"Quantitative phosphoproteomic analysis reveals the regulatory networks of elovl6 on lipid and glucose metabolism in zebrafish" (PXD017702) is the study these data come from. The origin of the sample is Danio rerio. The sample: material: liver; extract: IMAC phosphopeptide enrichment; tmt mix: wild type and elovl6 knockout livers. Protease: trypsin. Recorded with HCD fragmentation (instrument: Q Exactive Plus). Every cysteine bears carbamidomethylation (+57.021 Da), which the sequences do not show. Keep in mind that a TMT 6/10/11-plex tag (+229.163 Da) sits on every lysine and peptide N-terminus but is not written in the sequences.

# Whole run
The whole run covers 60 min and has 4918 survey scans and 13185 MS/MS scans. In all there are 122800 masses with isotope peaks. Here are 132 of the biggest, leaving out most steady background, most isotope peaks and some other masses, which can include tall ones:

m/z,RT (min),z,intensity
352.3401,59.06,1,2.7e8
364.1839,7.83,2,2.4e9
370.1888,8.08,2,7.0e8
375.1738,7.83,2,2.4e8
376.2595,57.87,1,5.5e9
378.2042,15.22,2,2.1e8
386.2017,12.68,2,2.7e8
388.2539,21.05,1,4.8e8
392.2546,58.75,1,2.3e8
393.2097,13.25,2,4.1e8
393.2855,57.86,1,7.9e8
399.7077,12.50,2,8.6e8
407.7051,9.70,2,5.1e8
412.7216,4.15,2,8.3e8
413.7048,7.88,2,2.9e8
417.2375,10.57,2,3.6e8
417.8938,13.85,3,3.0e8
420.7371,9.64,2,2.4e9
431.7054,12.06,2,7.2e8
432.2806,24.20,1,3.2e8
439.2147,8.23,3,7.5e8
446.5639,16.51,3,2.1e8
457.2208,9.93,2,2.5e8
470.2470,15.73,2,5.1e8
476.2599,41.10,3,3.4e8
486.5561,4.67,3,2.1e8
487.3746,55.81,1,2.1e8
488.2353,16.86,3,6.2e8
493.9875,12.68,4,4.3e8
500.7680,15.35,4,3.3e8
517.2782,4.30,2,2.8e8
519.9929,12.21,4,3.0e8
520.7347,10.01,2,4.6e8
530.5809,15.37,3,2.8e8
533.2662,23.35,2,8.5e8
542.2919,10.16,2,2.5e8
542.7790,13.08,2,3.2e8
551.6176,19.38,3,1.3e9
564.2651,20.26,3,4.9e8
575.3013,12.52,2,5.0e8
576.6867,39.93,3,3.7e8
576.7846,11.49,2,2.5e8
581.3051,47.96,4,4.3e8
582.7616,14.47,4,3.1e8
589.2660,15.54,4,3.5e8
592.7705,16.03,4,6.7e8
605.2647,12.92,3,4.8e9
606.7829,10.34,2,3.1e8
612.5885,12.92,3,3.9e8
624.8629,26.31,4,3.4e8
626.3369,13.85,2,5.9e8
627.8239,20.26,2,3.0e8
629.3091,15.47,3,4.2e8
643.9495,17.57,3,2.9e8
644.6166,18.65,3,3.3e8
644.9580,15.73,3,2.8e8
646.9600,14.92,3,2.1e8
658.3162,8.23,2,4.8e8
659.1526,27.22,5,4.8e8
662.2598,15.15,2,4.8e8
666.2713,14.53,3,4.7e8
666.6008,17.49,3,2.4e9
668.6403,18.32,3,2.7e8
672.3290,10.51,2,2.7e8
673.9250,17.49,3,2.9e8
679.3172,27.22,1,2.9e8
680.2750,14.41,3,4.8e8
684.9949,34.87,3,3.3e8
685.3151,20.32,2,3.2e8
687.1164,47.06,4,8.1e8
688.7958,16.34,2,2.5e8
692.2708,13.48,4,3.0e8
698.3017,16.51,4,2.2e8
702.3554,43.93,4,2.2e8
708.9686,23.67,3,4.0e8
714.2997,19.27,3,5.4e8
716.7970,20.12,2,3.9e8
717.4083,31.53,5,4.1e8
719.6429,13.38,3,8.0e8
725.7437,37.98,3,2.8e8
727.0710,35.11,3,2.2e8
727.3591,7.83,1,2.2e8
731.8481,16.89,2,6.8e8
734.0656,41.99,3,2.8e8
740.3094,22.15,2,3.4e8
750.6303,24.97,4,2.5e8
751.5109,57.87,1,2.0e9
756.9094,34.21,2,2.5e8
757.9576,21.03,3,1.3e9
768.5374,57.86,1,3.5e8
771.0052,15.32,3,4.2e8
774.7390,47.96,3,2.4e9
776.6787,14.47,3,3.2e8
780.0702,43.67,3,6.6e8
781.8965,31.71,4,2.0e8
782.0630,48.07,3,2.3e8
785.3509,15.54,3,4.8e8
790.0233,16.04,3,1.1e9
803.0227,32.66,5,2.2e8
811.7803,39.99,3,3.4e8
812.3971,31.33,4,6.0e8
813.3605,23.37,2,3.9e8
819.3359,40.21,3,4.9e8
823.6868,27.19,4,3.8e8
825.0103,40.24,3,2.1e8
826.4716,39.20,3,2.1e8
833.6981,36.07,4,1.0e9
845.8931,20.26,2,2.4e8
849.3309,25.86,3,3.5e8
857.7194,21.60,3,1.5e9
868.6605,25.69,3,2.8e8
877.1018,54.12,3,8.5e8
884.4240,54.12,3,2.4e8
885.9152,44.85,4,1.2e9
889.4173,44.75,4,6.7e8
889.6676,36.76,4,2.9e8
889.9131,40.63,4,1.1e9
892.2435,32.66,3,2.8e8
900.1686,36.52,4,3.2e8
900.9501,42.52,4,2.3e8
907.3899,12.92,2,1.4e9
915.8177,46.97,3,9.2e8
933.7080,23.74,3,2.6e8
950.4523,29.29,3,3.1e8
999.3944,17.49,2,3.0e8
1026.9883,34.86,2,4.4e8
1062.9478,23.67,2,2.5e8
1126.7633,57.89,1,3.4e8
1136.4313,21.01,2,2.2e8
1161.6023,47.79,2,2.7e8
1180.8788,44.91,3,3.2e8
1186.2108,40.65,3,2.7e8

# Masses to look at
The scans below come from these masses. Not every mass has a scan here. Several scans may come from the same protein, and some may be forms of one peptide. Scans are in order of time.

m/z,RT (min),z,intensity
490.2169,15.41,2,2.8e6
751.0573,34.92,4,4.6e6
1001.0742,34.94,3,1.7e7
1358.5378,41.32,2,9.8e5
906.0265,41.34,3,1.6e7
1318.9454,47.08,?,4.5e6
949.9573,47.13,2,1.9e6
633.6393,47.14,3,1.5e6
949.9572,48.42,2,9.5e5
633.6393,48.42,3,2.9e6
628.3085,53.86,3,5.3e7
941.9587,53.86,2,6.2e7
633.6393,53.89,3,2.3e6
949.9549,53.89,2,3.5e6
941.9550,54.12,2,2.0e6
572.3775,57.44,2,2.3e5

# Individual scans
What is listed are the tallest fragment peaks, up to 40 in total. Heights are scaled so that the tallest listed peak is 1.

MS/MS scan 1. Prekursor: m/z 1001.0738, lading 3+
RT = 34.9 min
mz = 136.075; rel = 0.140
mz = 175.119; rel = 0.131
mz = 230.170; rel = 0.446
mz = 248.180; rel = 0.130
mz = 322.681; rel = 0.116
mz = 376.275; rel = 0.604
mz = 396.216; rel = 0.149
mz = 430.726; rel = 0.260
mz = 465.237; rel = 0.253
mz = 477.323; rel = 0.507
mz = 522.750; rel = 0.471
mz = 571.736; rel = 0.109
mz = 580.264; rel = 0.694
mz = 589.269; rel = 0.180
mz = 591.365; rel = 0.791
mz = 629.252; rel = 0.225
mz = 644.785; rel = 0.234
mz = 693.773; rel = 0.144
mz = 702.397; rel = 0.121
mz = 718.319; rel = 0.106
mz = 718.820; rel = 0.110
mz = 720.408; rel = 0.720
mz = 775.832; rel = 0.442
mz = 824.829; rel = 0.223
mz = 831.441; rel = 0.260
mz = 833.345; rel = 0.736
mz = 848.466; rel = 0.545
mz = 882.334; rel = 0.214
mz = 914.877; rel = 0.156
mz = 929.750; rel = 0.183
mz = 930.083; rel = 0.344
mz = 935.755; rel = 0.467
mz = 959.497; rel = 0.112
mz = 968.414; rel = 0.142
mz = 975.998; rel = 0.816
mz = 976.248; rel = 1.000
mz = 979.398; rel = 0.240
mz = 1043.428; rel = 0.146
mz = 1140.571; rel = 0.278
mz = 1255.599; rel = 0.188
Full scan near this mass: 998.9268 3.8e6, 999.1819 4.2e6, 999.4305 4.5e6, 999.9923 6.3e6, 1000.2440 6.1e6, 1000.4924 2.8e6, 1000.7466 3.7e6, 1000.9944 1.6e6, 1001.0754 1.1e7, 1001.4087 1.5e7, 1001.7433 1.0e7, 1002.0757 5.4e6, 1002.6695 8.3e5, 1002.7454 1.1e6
Possible identities:
#1 EREFS(ph)S(ph)DDEFDDYEQENTK | very strong, 99%
Protein: Protein RCC2 homolog (rcc2, Q6NYE2)
Labelled peaks:
376.275	y1
477.323	y2
591.365	y3
720.408	y4
848.466	y5
1140.571	y7
1255.599	y8
322.681	b3^2
396.216	b4^2
702.397	y4-H2O
831.441	y5-NH3
959.497	y6-H2O
430.726	b5-H3PO4^2
571.736	b7-H3PO4^2
629.252	b8-H3PO4^2
693.773	b9-H3PO4^2
882.334	b12-H3PO4^2
968.414	p-H3PO4^3
136.075	Y immonium
230.170	intact tag

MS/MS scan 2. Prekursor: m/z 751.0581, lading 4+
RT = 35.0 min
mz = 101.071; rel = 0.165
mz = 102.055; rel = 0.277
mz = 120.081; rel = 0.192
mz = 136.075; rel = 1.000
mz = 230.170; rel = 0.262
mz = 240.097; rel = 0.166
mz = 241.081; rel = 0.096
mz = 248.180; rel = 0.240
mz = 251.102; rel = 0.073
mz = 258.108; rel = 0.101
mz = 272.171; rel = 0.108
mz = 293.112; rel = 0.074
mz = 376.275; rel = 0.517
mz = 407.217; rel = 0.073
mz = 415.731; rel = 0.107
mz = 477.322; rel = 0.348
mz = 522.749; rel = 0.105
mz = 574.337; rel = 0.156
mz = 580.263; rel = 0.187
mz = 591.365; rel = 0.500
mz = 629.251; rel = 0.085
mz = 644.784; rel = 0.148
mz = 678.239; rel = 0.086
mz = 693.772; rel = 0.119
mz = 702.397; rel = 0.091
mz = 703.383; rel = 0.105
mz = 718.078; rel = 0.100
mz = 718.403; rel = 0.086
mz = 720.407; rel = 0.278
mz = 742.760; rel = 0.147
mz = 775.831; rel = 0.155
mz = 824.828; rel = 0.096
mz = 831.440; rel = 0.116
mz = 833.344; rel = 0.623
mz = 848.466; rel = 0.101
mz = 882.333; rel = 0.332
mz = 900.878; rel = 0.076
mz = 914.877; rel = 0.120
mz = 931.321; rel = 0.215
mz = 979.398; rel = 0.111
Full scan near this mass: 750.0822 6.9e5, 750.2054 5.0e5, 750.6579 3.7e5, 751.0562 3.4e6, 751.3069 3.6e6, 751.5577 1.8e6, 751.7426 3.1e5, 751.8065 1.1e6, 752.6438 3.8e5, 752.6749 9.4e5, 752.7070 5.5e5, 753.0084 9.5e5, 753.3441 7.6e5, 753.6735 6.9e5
The same neutral mass as scan 1, in a different charge state and at about the same time. The peaks in common include that scan's y1, y2, y3, y4 and y5.
Possible identities:
#1 EREFS(ph)S(ph)DDEFDDYEQENTK | very strong, 99%
Protein: Protein RCC2 homolog (rcc2, Q6NYE2)
Labelled peaks:
376.275	y1
477.322	y2
591.365	y3
720.407	y4
848.466	y5
678.239	b8^2
742.760	b9^2
931.321	b12^2
574.337	y3-NH3
702.397	y4-H2O
703.383	y4-NH3
831.440	y5-NH3
415.731	y5-H2O^2
629.251	b8-H3PO4^2
693.772	b9-H3PO4^2
882.333	b12-H3PO4^2
240.097	int. EQ-H2O
258.108	int. EQ
293.112	int. YE
101.071	Q immonium
102.055	E immonium
120.081	F immonium
136.075	Y immonium
230.170	intact tag

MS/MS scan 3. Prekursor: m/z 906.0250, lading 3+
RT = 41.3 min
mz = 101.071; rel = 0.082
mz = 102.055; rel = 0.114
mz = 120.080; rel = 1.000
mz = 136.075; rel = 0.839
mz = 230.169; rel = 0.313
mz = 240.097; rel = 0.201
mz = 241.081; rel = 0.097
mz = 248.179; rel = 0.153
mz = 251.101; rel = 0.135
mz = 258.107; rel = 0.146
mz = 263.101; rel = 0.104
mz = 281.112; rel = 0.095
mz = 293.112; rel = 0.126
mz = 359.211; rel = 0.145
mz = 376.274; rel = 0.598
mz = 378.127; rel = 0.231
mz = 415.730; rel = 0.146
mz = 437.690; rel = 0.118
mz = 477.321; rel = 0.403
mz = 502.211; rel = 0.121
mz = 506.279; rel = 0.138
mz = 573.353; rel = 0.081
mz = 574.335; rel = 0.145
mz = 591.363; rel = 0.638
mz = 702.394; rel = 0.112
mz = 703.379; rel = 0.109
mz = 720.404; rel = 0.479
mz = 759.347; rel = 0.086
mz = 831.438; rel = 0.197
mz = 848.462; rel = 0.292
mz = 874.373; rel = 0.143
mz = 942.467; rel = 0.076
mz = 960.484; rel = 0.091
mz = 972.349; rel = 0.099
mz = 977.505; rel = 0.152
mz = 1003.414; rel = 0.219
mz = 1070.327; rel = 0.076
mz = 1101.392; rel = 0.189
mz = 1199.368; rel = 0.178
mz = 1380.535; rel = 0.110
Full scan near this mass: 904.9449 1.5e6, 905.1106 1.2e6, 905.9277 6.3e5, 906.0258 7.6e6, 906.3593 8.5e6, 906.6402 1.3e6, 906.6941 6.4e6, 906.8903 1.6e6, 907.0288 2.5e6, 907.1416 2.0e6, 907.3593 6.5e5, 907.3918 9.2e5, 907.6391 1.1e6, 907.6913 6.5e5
Against scan 1, the neutral mass is about 285.15 Da lighter. Shared peaks include scan 1's y1, y2, y3, y4 and y5.
Possible identities:
#1 EFS(ph)S(ph)DDEFDDYEQENTK | very strong, 99%
Protein: Protein RCC2 homolog (rcc2, Q6NYE2)
Labelled peaks:
376.274	y1
477.321	y2
591.363	y3
720.404	y4
848.462	y5
977.505	y6
759.347	y10^2
359.211	b1
506.279	b2
1070.327	b6
1199.368	b7
573.353	y3-H2O
574.335	y3-NH3
702.394	y4-H2O
703.379	y4-NH3
831.438	y5-NH3
415.730	y5-H2O^2
960.484	y6-NH3
972.349	b6-H3PO4
1101.392	b7-H3PO4
240.097	int. EQ-H2O
258.107	int. EQ
263.101	int. FD
293.112	int. YE
378.127	int. FDD
101.071	Q immonium
102.055	E immonium
120.080	F immonium
136.075	Y immonium
230.169	intact tag

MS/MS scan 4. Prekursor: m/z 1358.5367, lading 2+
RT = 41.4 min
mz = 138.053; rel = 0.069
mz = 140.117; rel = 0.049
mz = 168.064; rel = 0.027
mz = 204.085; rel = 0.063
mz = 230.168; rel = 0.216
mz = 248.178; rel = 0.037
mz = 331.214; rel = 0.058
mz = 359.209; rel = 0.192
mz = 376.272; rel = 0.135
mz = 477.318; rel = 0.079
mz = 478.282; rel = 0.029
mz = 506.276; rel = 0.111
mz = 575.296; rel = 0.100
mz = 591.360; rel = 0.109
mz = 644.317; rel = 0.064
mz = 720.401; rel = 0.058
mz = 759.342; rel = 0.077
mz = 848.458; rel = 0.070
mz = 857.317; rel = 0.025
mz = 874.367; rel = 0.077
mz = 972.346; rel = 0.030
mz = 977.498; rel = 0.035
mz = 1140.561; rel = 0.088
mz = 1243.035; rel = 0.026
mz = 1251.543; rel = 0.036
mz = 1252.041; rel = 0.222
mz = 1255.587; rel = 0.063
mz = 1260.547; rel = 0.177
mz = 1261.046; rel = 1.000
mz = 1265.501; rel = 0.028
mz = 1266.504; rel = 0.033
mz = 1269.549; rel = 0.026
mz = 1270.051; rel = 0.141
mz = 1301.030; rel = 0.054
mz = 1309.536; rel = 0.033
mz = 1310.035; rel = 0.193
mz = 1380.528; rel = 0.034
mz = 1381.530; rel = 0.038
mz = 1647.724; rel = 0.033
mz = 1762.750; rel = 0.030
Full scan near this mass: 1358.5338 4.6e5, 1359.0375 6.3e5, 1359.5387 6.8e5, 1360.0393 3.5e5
Same neutral mass as scan 3, at another charge and at about the same time. Shared peaks include that scan's b2, y1, y2, y3, y4, y5, y6 and y10^2.
Possible identities:
#1 EFS(ph)S(ph)DDEFDDYEQENTK | very strong, 99%
Protein: Protein RCC2 homolog (rcc2, Q6NYE2)
Labelled peaks:
376.272	y1
477.318	y2
591.360	y3
720.401	y4
848.458	y5
977.498	y6
1140.561	y7
1255.587	y8
759.342	y10^2
359.209	b1
506.276	b2
575.296	b3-H3PO4
857.317	b5-H3PO4
972.346	b6-H3PO4
331.214	a1
478.282	a2
1309.536	p-H3PO4^2
230.168	intact tag

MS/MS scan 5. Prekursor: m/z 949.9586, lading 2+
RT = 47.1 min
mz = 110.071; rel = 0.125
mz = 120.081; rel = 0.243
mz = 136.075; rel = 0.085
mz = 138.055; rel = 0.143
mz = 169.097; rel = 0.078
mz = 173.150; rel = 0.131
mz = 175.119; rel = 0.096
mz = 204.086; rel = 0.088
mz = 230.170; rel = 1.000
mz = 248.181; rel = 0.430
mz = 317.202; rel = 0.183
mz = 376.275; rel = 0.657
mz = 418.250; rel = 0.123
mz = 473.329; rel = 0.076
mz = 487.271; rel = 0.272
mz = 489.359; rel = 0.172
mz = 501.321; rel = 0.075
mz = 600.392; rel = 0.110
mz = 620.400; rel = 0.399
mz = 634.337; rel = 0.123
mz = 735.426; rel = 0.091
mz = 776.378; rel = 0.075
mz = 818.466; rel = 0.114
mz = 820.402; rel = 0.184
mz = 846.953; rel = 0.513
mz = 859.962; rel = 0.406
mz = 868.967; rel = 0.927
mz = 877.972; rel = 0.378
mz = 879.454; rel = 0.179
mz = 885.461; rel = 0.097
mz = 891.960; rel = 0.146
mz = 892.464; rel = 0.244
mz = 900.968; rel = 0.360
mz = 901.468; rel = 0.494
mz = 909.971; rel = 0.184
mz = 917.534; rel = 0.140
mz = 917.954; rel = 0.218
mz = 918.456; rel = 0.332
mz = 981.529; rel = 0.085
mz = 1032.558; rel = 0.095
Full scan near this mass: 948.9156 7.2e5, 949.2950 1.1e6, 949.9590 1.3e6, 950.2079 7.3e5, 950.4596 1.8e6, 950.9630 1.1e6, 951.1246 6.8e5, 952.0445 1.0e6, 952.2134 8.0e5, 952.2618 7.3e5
Possible identities:
#1 STS(ph)FADVM(ox)DMLK | very strong, 98%
Protein: Mitochondrial fission regulator 1-like (mtfr1l, Q7T3E8)
Labelled peaks:
376.275	y1
489.359	y2
620.400	y3
735.426	y4
981.529	y6
317.202	b1
418.250	b2
818.466	y5-CH4SO
917.534	y6-CH4SO
1032.558	y7-CH4SO
487.271	b3-H3PO4
634.337	b4-H3PO4
820.402	b6-H3PO4
900.968	p-H3PO4^2
917.954	p-CH4SO^2
120.081	F immonium
230.170	intact tag
901.468	p-H3PO4^2+i
918.456	p-CH4SO^2+i

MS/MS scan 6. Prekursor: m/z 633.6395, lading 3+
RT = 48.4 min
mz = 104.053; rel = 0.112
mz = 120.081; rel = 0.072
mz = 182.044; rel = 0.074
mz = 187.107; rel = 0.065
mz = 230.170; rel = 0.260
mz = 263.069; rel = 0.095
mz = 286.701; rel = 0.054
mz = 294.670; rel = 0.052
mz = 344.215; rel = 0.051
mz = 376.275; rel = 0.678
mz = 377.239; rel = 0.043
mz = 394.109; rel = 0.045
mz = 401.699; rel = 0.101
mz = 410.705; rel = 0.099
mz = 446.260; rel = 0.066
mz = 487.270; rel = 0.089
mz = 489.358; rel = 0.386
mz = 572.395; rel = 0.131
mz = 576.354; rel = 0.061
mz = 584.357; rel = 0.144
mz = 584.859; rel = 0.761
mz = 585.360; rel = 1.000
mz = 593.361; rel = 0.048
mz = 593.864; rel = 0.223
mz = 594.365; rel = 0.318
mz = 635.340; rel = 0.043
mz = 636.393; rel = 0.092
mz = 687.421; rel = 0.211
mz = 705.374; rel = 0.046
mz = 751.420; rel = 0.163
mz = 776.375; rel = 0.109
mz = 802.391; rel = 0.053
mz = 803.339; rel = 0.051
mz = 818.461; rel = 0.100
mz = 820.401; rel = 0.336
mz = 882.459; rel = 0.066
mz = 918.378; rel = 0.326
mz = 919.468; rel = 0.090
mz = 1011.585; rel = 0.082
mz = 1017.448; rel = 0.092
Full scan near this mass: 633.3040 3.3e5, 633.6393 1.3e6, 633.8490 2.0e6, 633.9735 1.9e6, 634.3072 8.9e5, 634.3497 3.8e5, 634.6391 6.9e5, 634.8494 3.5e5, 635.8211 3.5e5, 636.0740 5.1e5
Possible identities:
#1 STS(ph)FADVMDM(ox)LK | weak, 50%
#2 S(ph)TSFADVMDM(ox)LK | very weak, 30%
#3 ST(ph)SFADVMDM(ox)LK | very weak, 20%
Localization is not certain.
Protein: Mitochondrial fission regulator 1-like (mtfr1l, Q7T3E8)
Labelled peaks under the best match:
376.275	y1
489.358	y2
636.393	y3
751.420	y4
882.459	y5
918.378	b6
1017.448	b7
572.395	y3-CH4SO
687.421	y4-CH4SO
818.461	y5-CH4SO
487.270	b3-H3PO4
705.374	b5-H3PO4
820.401	b6-H3PO4
919.468	b7-H3PO4
394.109	int. MDM(ox)
104.053	M immonium
120.081	F immonium
230.170	intact tag

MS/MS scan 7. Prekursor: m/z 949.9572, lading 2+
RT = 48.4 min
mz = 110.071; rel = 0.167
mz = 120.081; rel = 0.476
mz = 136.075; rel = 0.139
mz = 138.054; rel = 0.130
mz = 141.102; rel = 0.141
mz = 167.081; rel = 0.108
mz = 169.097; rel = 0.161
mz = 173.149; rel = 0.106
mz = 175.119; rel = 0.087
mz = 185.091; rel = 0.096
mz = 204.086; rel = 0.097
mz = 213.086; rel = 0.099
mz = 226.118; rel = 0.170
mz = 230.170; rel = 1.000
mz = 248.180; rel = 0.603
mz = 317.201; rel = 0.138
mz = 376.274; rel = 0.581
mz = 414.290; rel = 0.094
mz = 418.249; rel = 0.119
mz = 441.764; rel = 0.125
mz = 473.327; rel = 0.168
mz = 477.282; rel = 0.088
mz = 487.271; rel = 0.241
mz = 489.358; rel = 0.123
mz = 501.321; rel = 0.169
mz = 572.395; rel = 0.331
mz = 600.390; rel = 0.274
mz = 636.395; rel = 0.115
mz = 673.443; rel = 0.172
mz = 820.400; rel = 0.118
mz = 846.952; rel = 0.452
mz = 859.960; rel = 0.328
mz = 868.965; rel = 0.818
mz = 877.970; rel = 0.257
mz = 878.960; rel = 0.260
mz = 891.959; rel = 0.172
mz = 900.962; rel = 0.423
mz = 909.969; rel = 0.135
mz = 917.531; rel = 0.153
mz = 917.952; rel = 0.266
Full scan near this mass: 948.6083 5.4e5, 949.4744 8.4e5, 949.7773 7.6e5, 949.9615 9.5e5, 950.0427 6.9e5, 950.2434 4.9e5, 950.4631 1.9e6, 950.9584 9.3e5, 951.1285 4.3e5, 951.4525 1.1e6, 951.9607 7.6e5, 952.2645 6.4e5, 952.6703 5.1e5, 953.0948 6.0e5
The same precursor as scan 5. A modification may sit on another residue here, which would move the fragments between the two sites. The peaks in common include scan 5's b1, b2, y1 and y2.
Possible identities:
#1 STS(ph)FADVMDM(ox)LK | strong, 90%
#2 STS(ph)FADVM(ox)DMLK | very weak, 5%
Localization is not certain.
Protein: Mitochondrial fission regulator 1-like (mtfr1l, Q7T3E8)
Labelled peaks under the best match:
376.274	y1
489.358	y2
636.395	y3
317.201	b1
418.249	b2
572.395	y3-CH4SO
917.531	y6-CH4SO
487.271	b3-H3PO4
820.400	b6-H3PO4
900.962	p-H3PO4^2
917.952	p-CH4SO^2
120.081	F immonium
230.170	intact tag

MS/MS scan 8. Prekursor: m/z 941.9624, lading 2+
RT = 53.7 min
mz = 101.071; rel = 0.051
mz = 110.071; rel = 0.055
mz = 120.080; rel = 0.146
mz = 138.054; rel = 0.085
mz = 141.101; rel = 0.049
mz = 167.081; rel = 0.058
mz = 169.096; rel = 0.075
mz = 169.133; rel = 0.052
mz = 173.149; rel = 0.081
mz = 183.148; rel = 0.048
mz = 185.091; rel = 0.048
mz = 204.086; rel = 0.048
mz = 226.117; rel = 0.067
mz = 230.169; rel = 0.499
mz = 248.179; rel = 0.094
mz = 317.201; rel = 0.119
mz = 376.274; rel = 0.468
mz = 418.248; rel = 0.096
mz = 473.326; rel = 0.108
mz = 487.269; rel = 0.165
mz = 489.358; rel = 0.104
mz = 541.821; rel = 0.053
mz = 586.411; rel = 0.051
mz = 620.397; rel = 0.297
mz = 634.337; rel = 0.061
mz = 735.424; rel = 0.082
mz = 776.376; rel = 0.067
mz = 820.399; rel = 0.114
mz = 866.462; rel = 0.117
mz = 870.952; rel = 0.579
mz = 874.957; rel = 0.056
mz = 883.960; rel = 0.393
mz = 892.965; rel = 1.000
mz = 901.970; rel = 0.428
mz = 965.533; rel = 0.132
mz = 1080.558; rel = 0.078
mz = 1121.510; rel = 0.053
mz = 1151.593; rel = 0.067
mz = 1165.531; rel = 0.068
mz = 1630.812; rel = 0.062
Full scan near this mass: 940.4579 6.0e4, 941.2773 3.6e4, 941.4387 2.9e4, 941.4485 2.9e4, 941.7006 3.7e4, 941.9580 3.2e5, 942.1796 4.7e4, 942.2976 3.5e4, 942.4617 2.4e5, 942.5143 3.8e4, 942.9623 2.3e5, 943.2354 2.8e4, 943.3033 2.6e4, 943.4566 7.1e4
Relative to scan 7, the neutral mass is about 15.99 Da lighter. The peaks in common include scan 7's b1, b2, y1 and y2. Moved by the same mass: scan 7's y3 to 620.397.
Possible identities:
#1 STS(ph)FADVMDMLK | very strong, 98%
Protein: Mitochondrial fission regulator 1-like (mtfr1l, Q7T3E8)
Labelled peaks:
376.274	y1
489.358	y2
620.397	y3
735.424	y4
866.462	y5
965.533	y6
1080.558	y7
1151.593	y8
317.201	b1
418.248	b2
487.269	b3-H3PO4
634.337	b4-H3PO4
820.399	b6-H3PO4
1165.531	b9-H3PO4
892.965	p-H3PO4^2
120.080	F immonium
230.169	intact tag

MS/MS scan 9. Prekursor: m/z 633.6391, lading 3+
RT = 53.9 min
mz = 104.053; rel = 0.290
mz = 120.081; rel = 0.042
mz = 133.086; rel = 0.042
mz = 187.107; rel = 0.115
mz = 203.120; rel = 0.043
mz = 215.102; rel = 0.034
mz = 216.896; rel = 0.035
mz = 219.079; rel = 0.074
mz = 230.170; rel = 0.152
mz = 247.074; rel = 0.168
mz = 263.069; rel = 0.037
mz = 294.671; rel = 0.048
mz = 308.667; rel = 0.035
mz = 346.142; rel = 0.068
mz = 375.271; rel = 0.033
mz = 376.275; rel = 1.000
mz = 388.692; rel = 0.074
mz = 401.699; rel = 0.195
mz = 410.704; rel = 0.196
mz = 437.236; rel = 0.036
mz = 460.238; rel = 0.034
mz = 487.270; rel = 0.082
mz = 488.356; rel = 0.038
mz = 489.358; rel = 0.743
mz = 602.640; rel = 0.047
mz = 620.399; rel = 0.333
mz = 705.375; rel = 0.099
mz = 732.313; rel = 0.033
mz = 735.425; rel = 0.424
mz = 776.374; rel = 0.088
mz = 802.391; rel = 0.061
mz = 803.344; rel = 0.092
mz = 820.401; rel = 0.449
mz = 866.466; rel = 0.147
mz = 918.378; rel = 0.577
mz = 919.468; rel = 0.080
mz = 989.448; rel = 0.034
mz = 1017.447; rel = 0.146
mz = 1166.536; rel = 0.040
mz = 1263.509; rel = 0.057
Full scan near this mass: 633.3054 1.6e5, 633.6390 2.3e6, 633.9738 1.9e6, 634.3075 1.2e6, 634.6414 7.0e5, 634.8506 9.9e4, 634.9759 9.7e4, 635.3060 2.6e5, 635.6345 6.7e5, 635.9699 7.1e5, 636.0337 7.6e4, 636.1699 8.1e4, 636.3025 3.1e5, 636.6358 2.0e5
The same neutral mass as scan 5, at another charge, but 7 min later. The peaks in common include scan 5's y1, y2, y3 and y4.
Possible identities:
#1 STS(ph)FADVM(ox)DMLK | very strong, 99%
Protein: Mitochondrial fission regulator 1-like (mtfr1l, Q7T3E8)
Labelled peaks:
376.275	y1
489.358	y2
620.399	y3
735.425	y4
732.313	b4
803.344	b5
918.378	b6
1017.447	b7
487.270	b3-H3PO4
705.375	b5-H3PO4
820.401	b6-H3PO4
919.468	b7-H3PO4
989.448	a7
187.107	int. DV-CO
215.102	int. DV
219.079	int. DM-CO
247.074	int. DM
263.069	int. M(ox)D
104.053	M immonium
120.081	F immonium
230.170	intact tag

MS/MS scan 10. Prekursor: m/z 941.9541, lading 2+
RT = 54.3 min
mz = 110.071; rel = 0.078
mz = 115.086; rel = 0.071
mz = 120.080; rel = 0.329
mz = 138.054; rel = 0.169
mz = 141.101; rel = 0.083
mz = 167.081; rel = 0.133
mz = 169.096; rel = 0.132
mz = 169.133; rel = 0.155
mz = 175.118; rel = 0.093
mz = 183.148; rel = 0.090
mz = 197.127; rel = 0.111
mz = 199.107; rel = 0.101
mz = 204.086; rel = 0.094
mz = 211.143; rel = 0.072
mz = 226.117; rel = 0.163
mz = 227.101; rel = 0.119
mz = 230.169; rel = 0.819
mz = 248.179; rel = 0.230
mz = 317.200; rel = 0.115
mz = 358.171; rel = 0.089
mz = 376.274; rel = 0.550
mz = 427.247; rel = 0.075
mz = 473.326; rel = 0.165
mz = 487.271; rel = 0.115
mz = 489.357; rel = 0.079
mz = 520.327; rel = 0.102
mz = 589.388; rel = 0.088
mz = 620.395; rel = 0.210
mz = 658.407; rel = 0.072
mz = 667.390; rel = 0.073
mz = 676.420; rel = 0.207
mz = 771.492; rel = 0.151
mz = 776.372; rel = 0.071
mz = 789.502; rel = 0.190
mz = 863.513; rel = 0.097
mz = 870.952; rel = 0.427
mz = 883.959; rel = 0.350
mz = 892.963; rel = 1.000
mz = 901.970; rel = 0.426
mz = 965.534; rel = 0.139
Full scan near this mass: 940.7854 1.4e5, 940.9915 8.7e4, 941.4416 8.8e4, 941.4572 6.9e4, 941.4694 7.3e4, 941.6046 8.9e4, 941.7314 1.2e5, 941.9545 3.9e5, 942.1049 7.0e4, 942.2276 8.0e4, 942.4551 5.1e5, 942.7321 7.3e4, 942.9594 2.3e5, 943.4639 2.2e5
The same precursor as scan 8. The peaks in common include that scan's b1, y1, y2, y3 and y6.
Possible identities:
#1 STS(ph)FADVMDMLK | weak, 60%
#2 ST(ph)SFADVMDMLK | very weak, 25%
Localization is not certain.
Protein: Mitochondrial fission regulator 1-like (mtfr1l, Q7T3E8)
Labelled peaks under the best match:
376.274	y1
489.357	y2
620.395	y3
965.534	y6
317.200	b1
487.271	b3-H3PO4
892.963	p-H3PO4^2
120.080	F immonium
230.169	intact tag

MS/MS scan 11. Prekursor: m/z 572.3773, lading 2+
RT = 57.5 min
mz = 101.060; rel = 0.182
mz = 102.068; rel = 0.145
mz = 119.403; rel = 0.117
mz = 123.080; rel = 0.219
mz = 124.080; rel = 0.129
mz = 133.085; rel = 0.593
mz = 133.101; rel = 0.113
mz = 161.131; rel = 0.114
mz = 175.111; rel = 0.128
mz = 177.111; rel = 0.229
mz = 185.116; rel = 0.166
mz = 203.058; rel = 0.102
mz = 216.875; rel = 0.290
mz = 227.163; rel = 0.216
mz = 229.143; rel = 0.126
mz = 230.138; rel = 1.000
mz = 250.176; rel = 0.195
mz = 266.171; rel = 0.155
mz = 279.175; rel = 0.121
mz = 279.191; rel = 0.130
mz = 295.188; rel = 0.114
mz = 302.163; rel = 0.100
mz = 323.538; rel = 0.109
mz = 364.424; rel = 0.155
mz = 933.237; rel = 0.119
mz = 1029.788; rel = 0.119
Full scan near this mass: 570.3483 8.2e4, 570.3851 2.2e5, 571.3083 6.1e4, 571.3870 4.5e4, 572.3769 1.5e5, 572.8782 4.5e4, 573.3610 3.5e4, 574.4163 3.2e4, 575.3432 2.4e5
Possible identities: no peptide assigned

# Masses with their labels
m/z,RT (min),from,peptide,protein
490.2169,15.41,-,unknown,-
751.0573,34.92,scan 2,EREFS(ph)S(ph)DDEFDDYEQENTK,rcc2
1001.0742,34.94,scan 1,EREFS(ph)S(ph)DDEFDDYEQENTK,rcc2
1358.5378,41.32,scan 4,EFS(ph)S(ph)DDEFDDYEQENTK,rcc2
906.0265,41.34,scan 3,EFS(ph)S(ph)DDEFDDYEQENTK,rcc2
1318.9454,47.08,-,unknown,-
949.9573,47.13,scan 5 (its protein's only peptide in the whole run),STS(ph)FADVM(ox)DMLK,mtfr1l (rests on one peptide)
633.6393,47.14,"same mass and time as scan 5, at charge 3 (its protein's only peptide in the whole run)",STS(ph)FADVM(ox)DMLK,mtfr1l (rests on one peptide)
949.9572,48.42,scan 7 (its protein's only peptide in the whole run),STS(ph)FADVMDM(ox)LK (site uncertain),mtfr1l (rests on one peptide)
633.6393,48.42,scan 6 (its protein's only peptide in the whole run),STS(ph)FADVMDM(ox)LK (site uncertain),mtfr1l (rests on one peptide)
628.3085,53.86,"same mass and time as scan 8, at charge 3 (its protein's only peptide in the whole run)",STS(ph)FADVMDMLK,mtfr1l (rests on one peptide)
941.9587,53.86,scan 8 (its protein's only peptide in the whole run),STS(ph)FADVMDMLK,mtfr1l (rests on one peptide)
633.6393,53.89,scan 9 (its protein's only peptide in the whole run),STS(ph)FADVM(ox)DMLK,mtfr1l (rests on one peptide)
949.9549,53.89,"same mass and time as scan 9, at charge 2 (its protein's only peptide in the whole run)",STS(ph)FADVM(ox)DMLK,mtfr1l (rests on one peptide)
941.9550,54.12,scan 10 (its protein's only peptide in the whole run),STS(ph)FADVMDMLK (site uncertain),mtfr1l (rests on one peptide)
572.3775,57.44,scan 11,unknown,-

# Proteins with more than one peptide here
- Scans 1, 2, 3 and 4: 2 peptides of Protein RCC2 homolog (rcc2, Q6NYE2). These scans cover residues 26-44 of its 495 residues.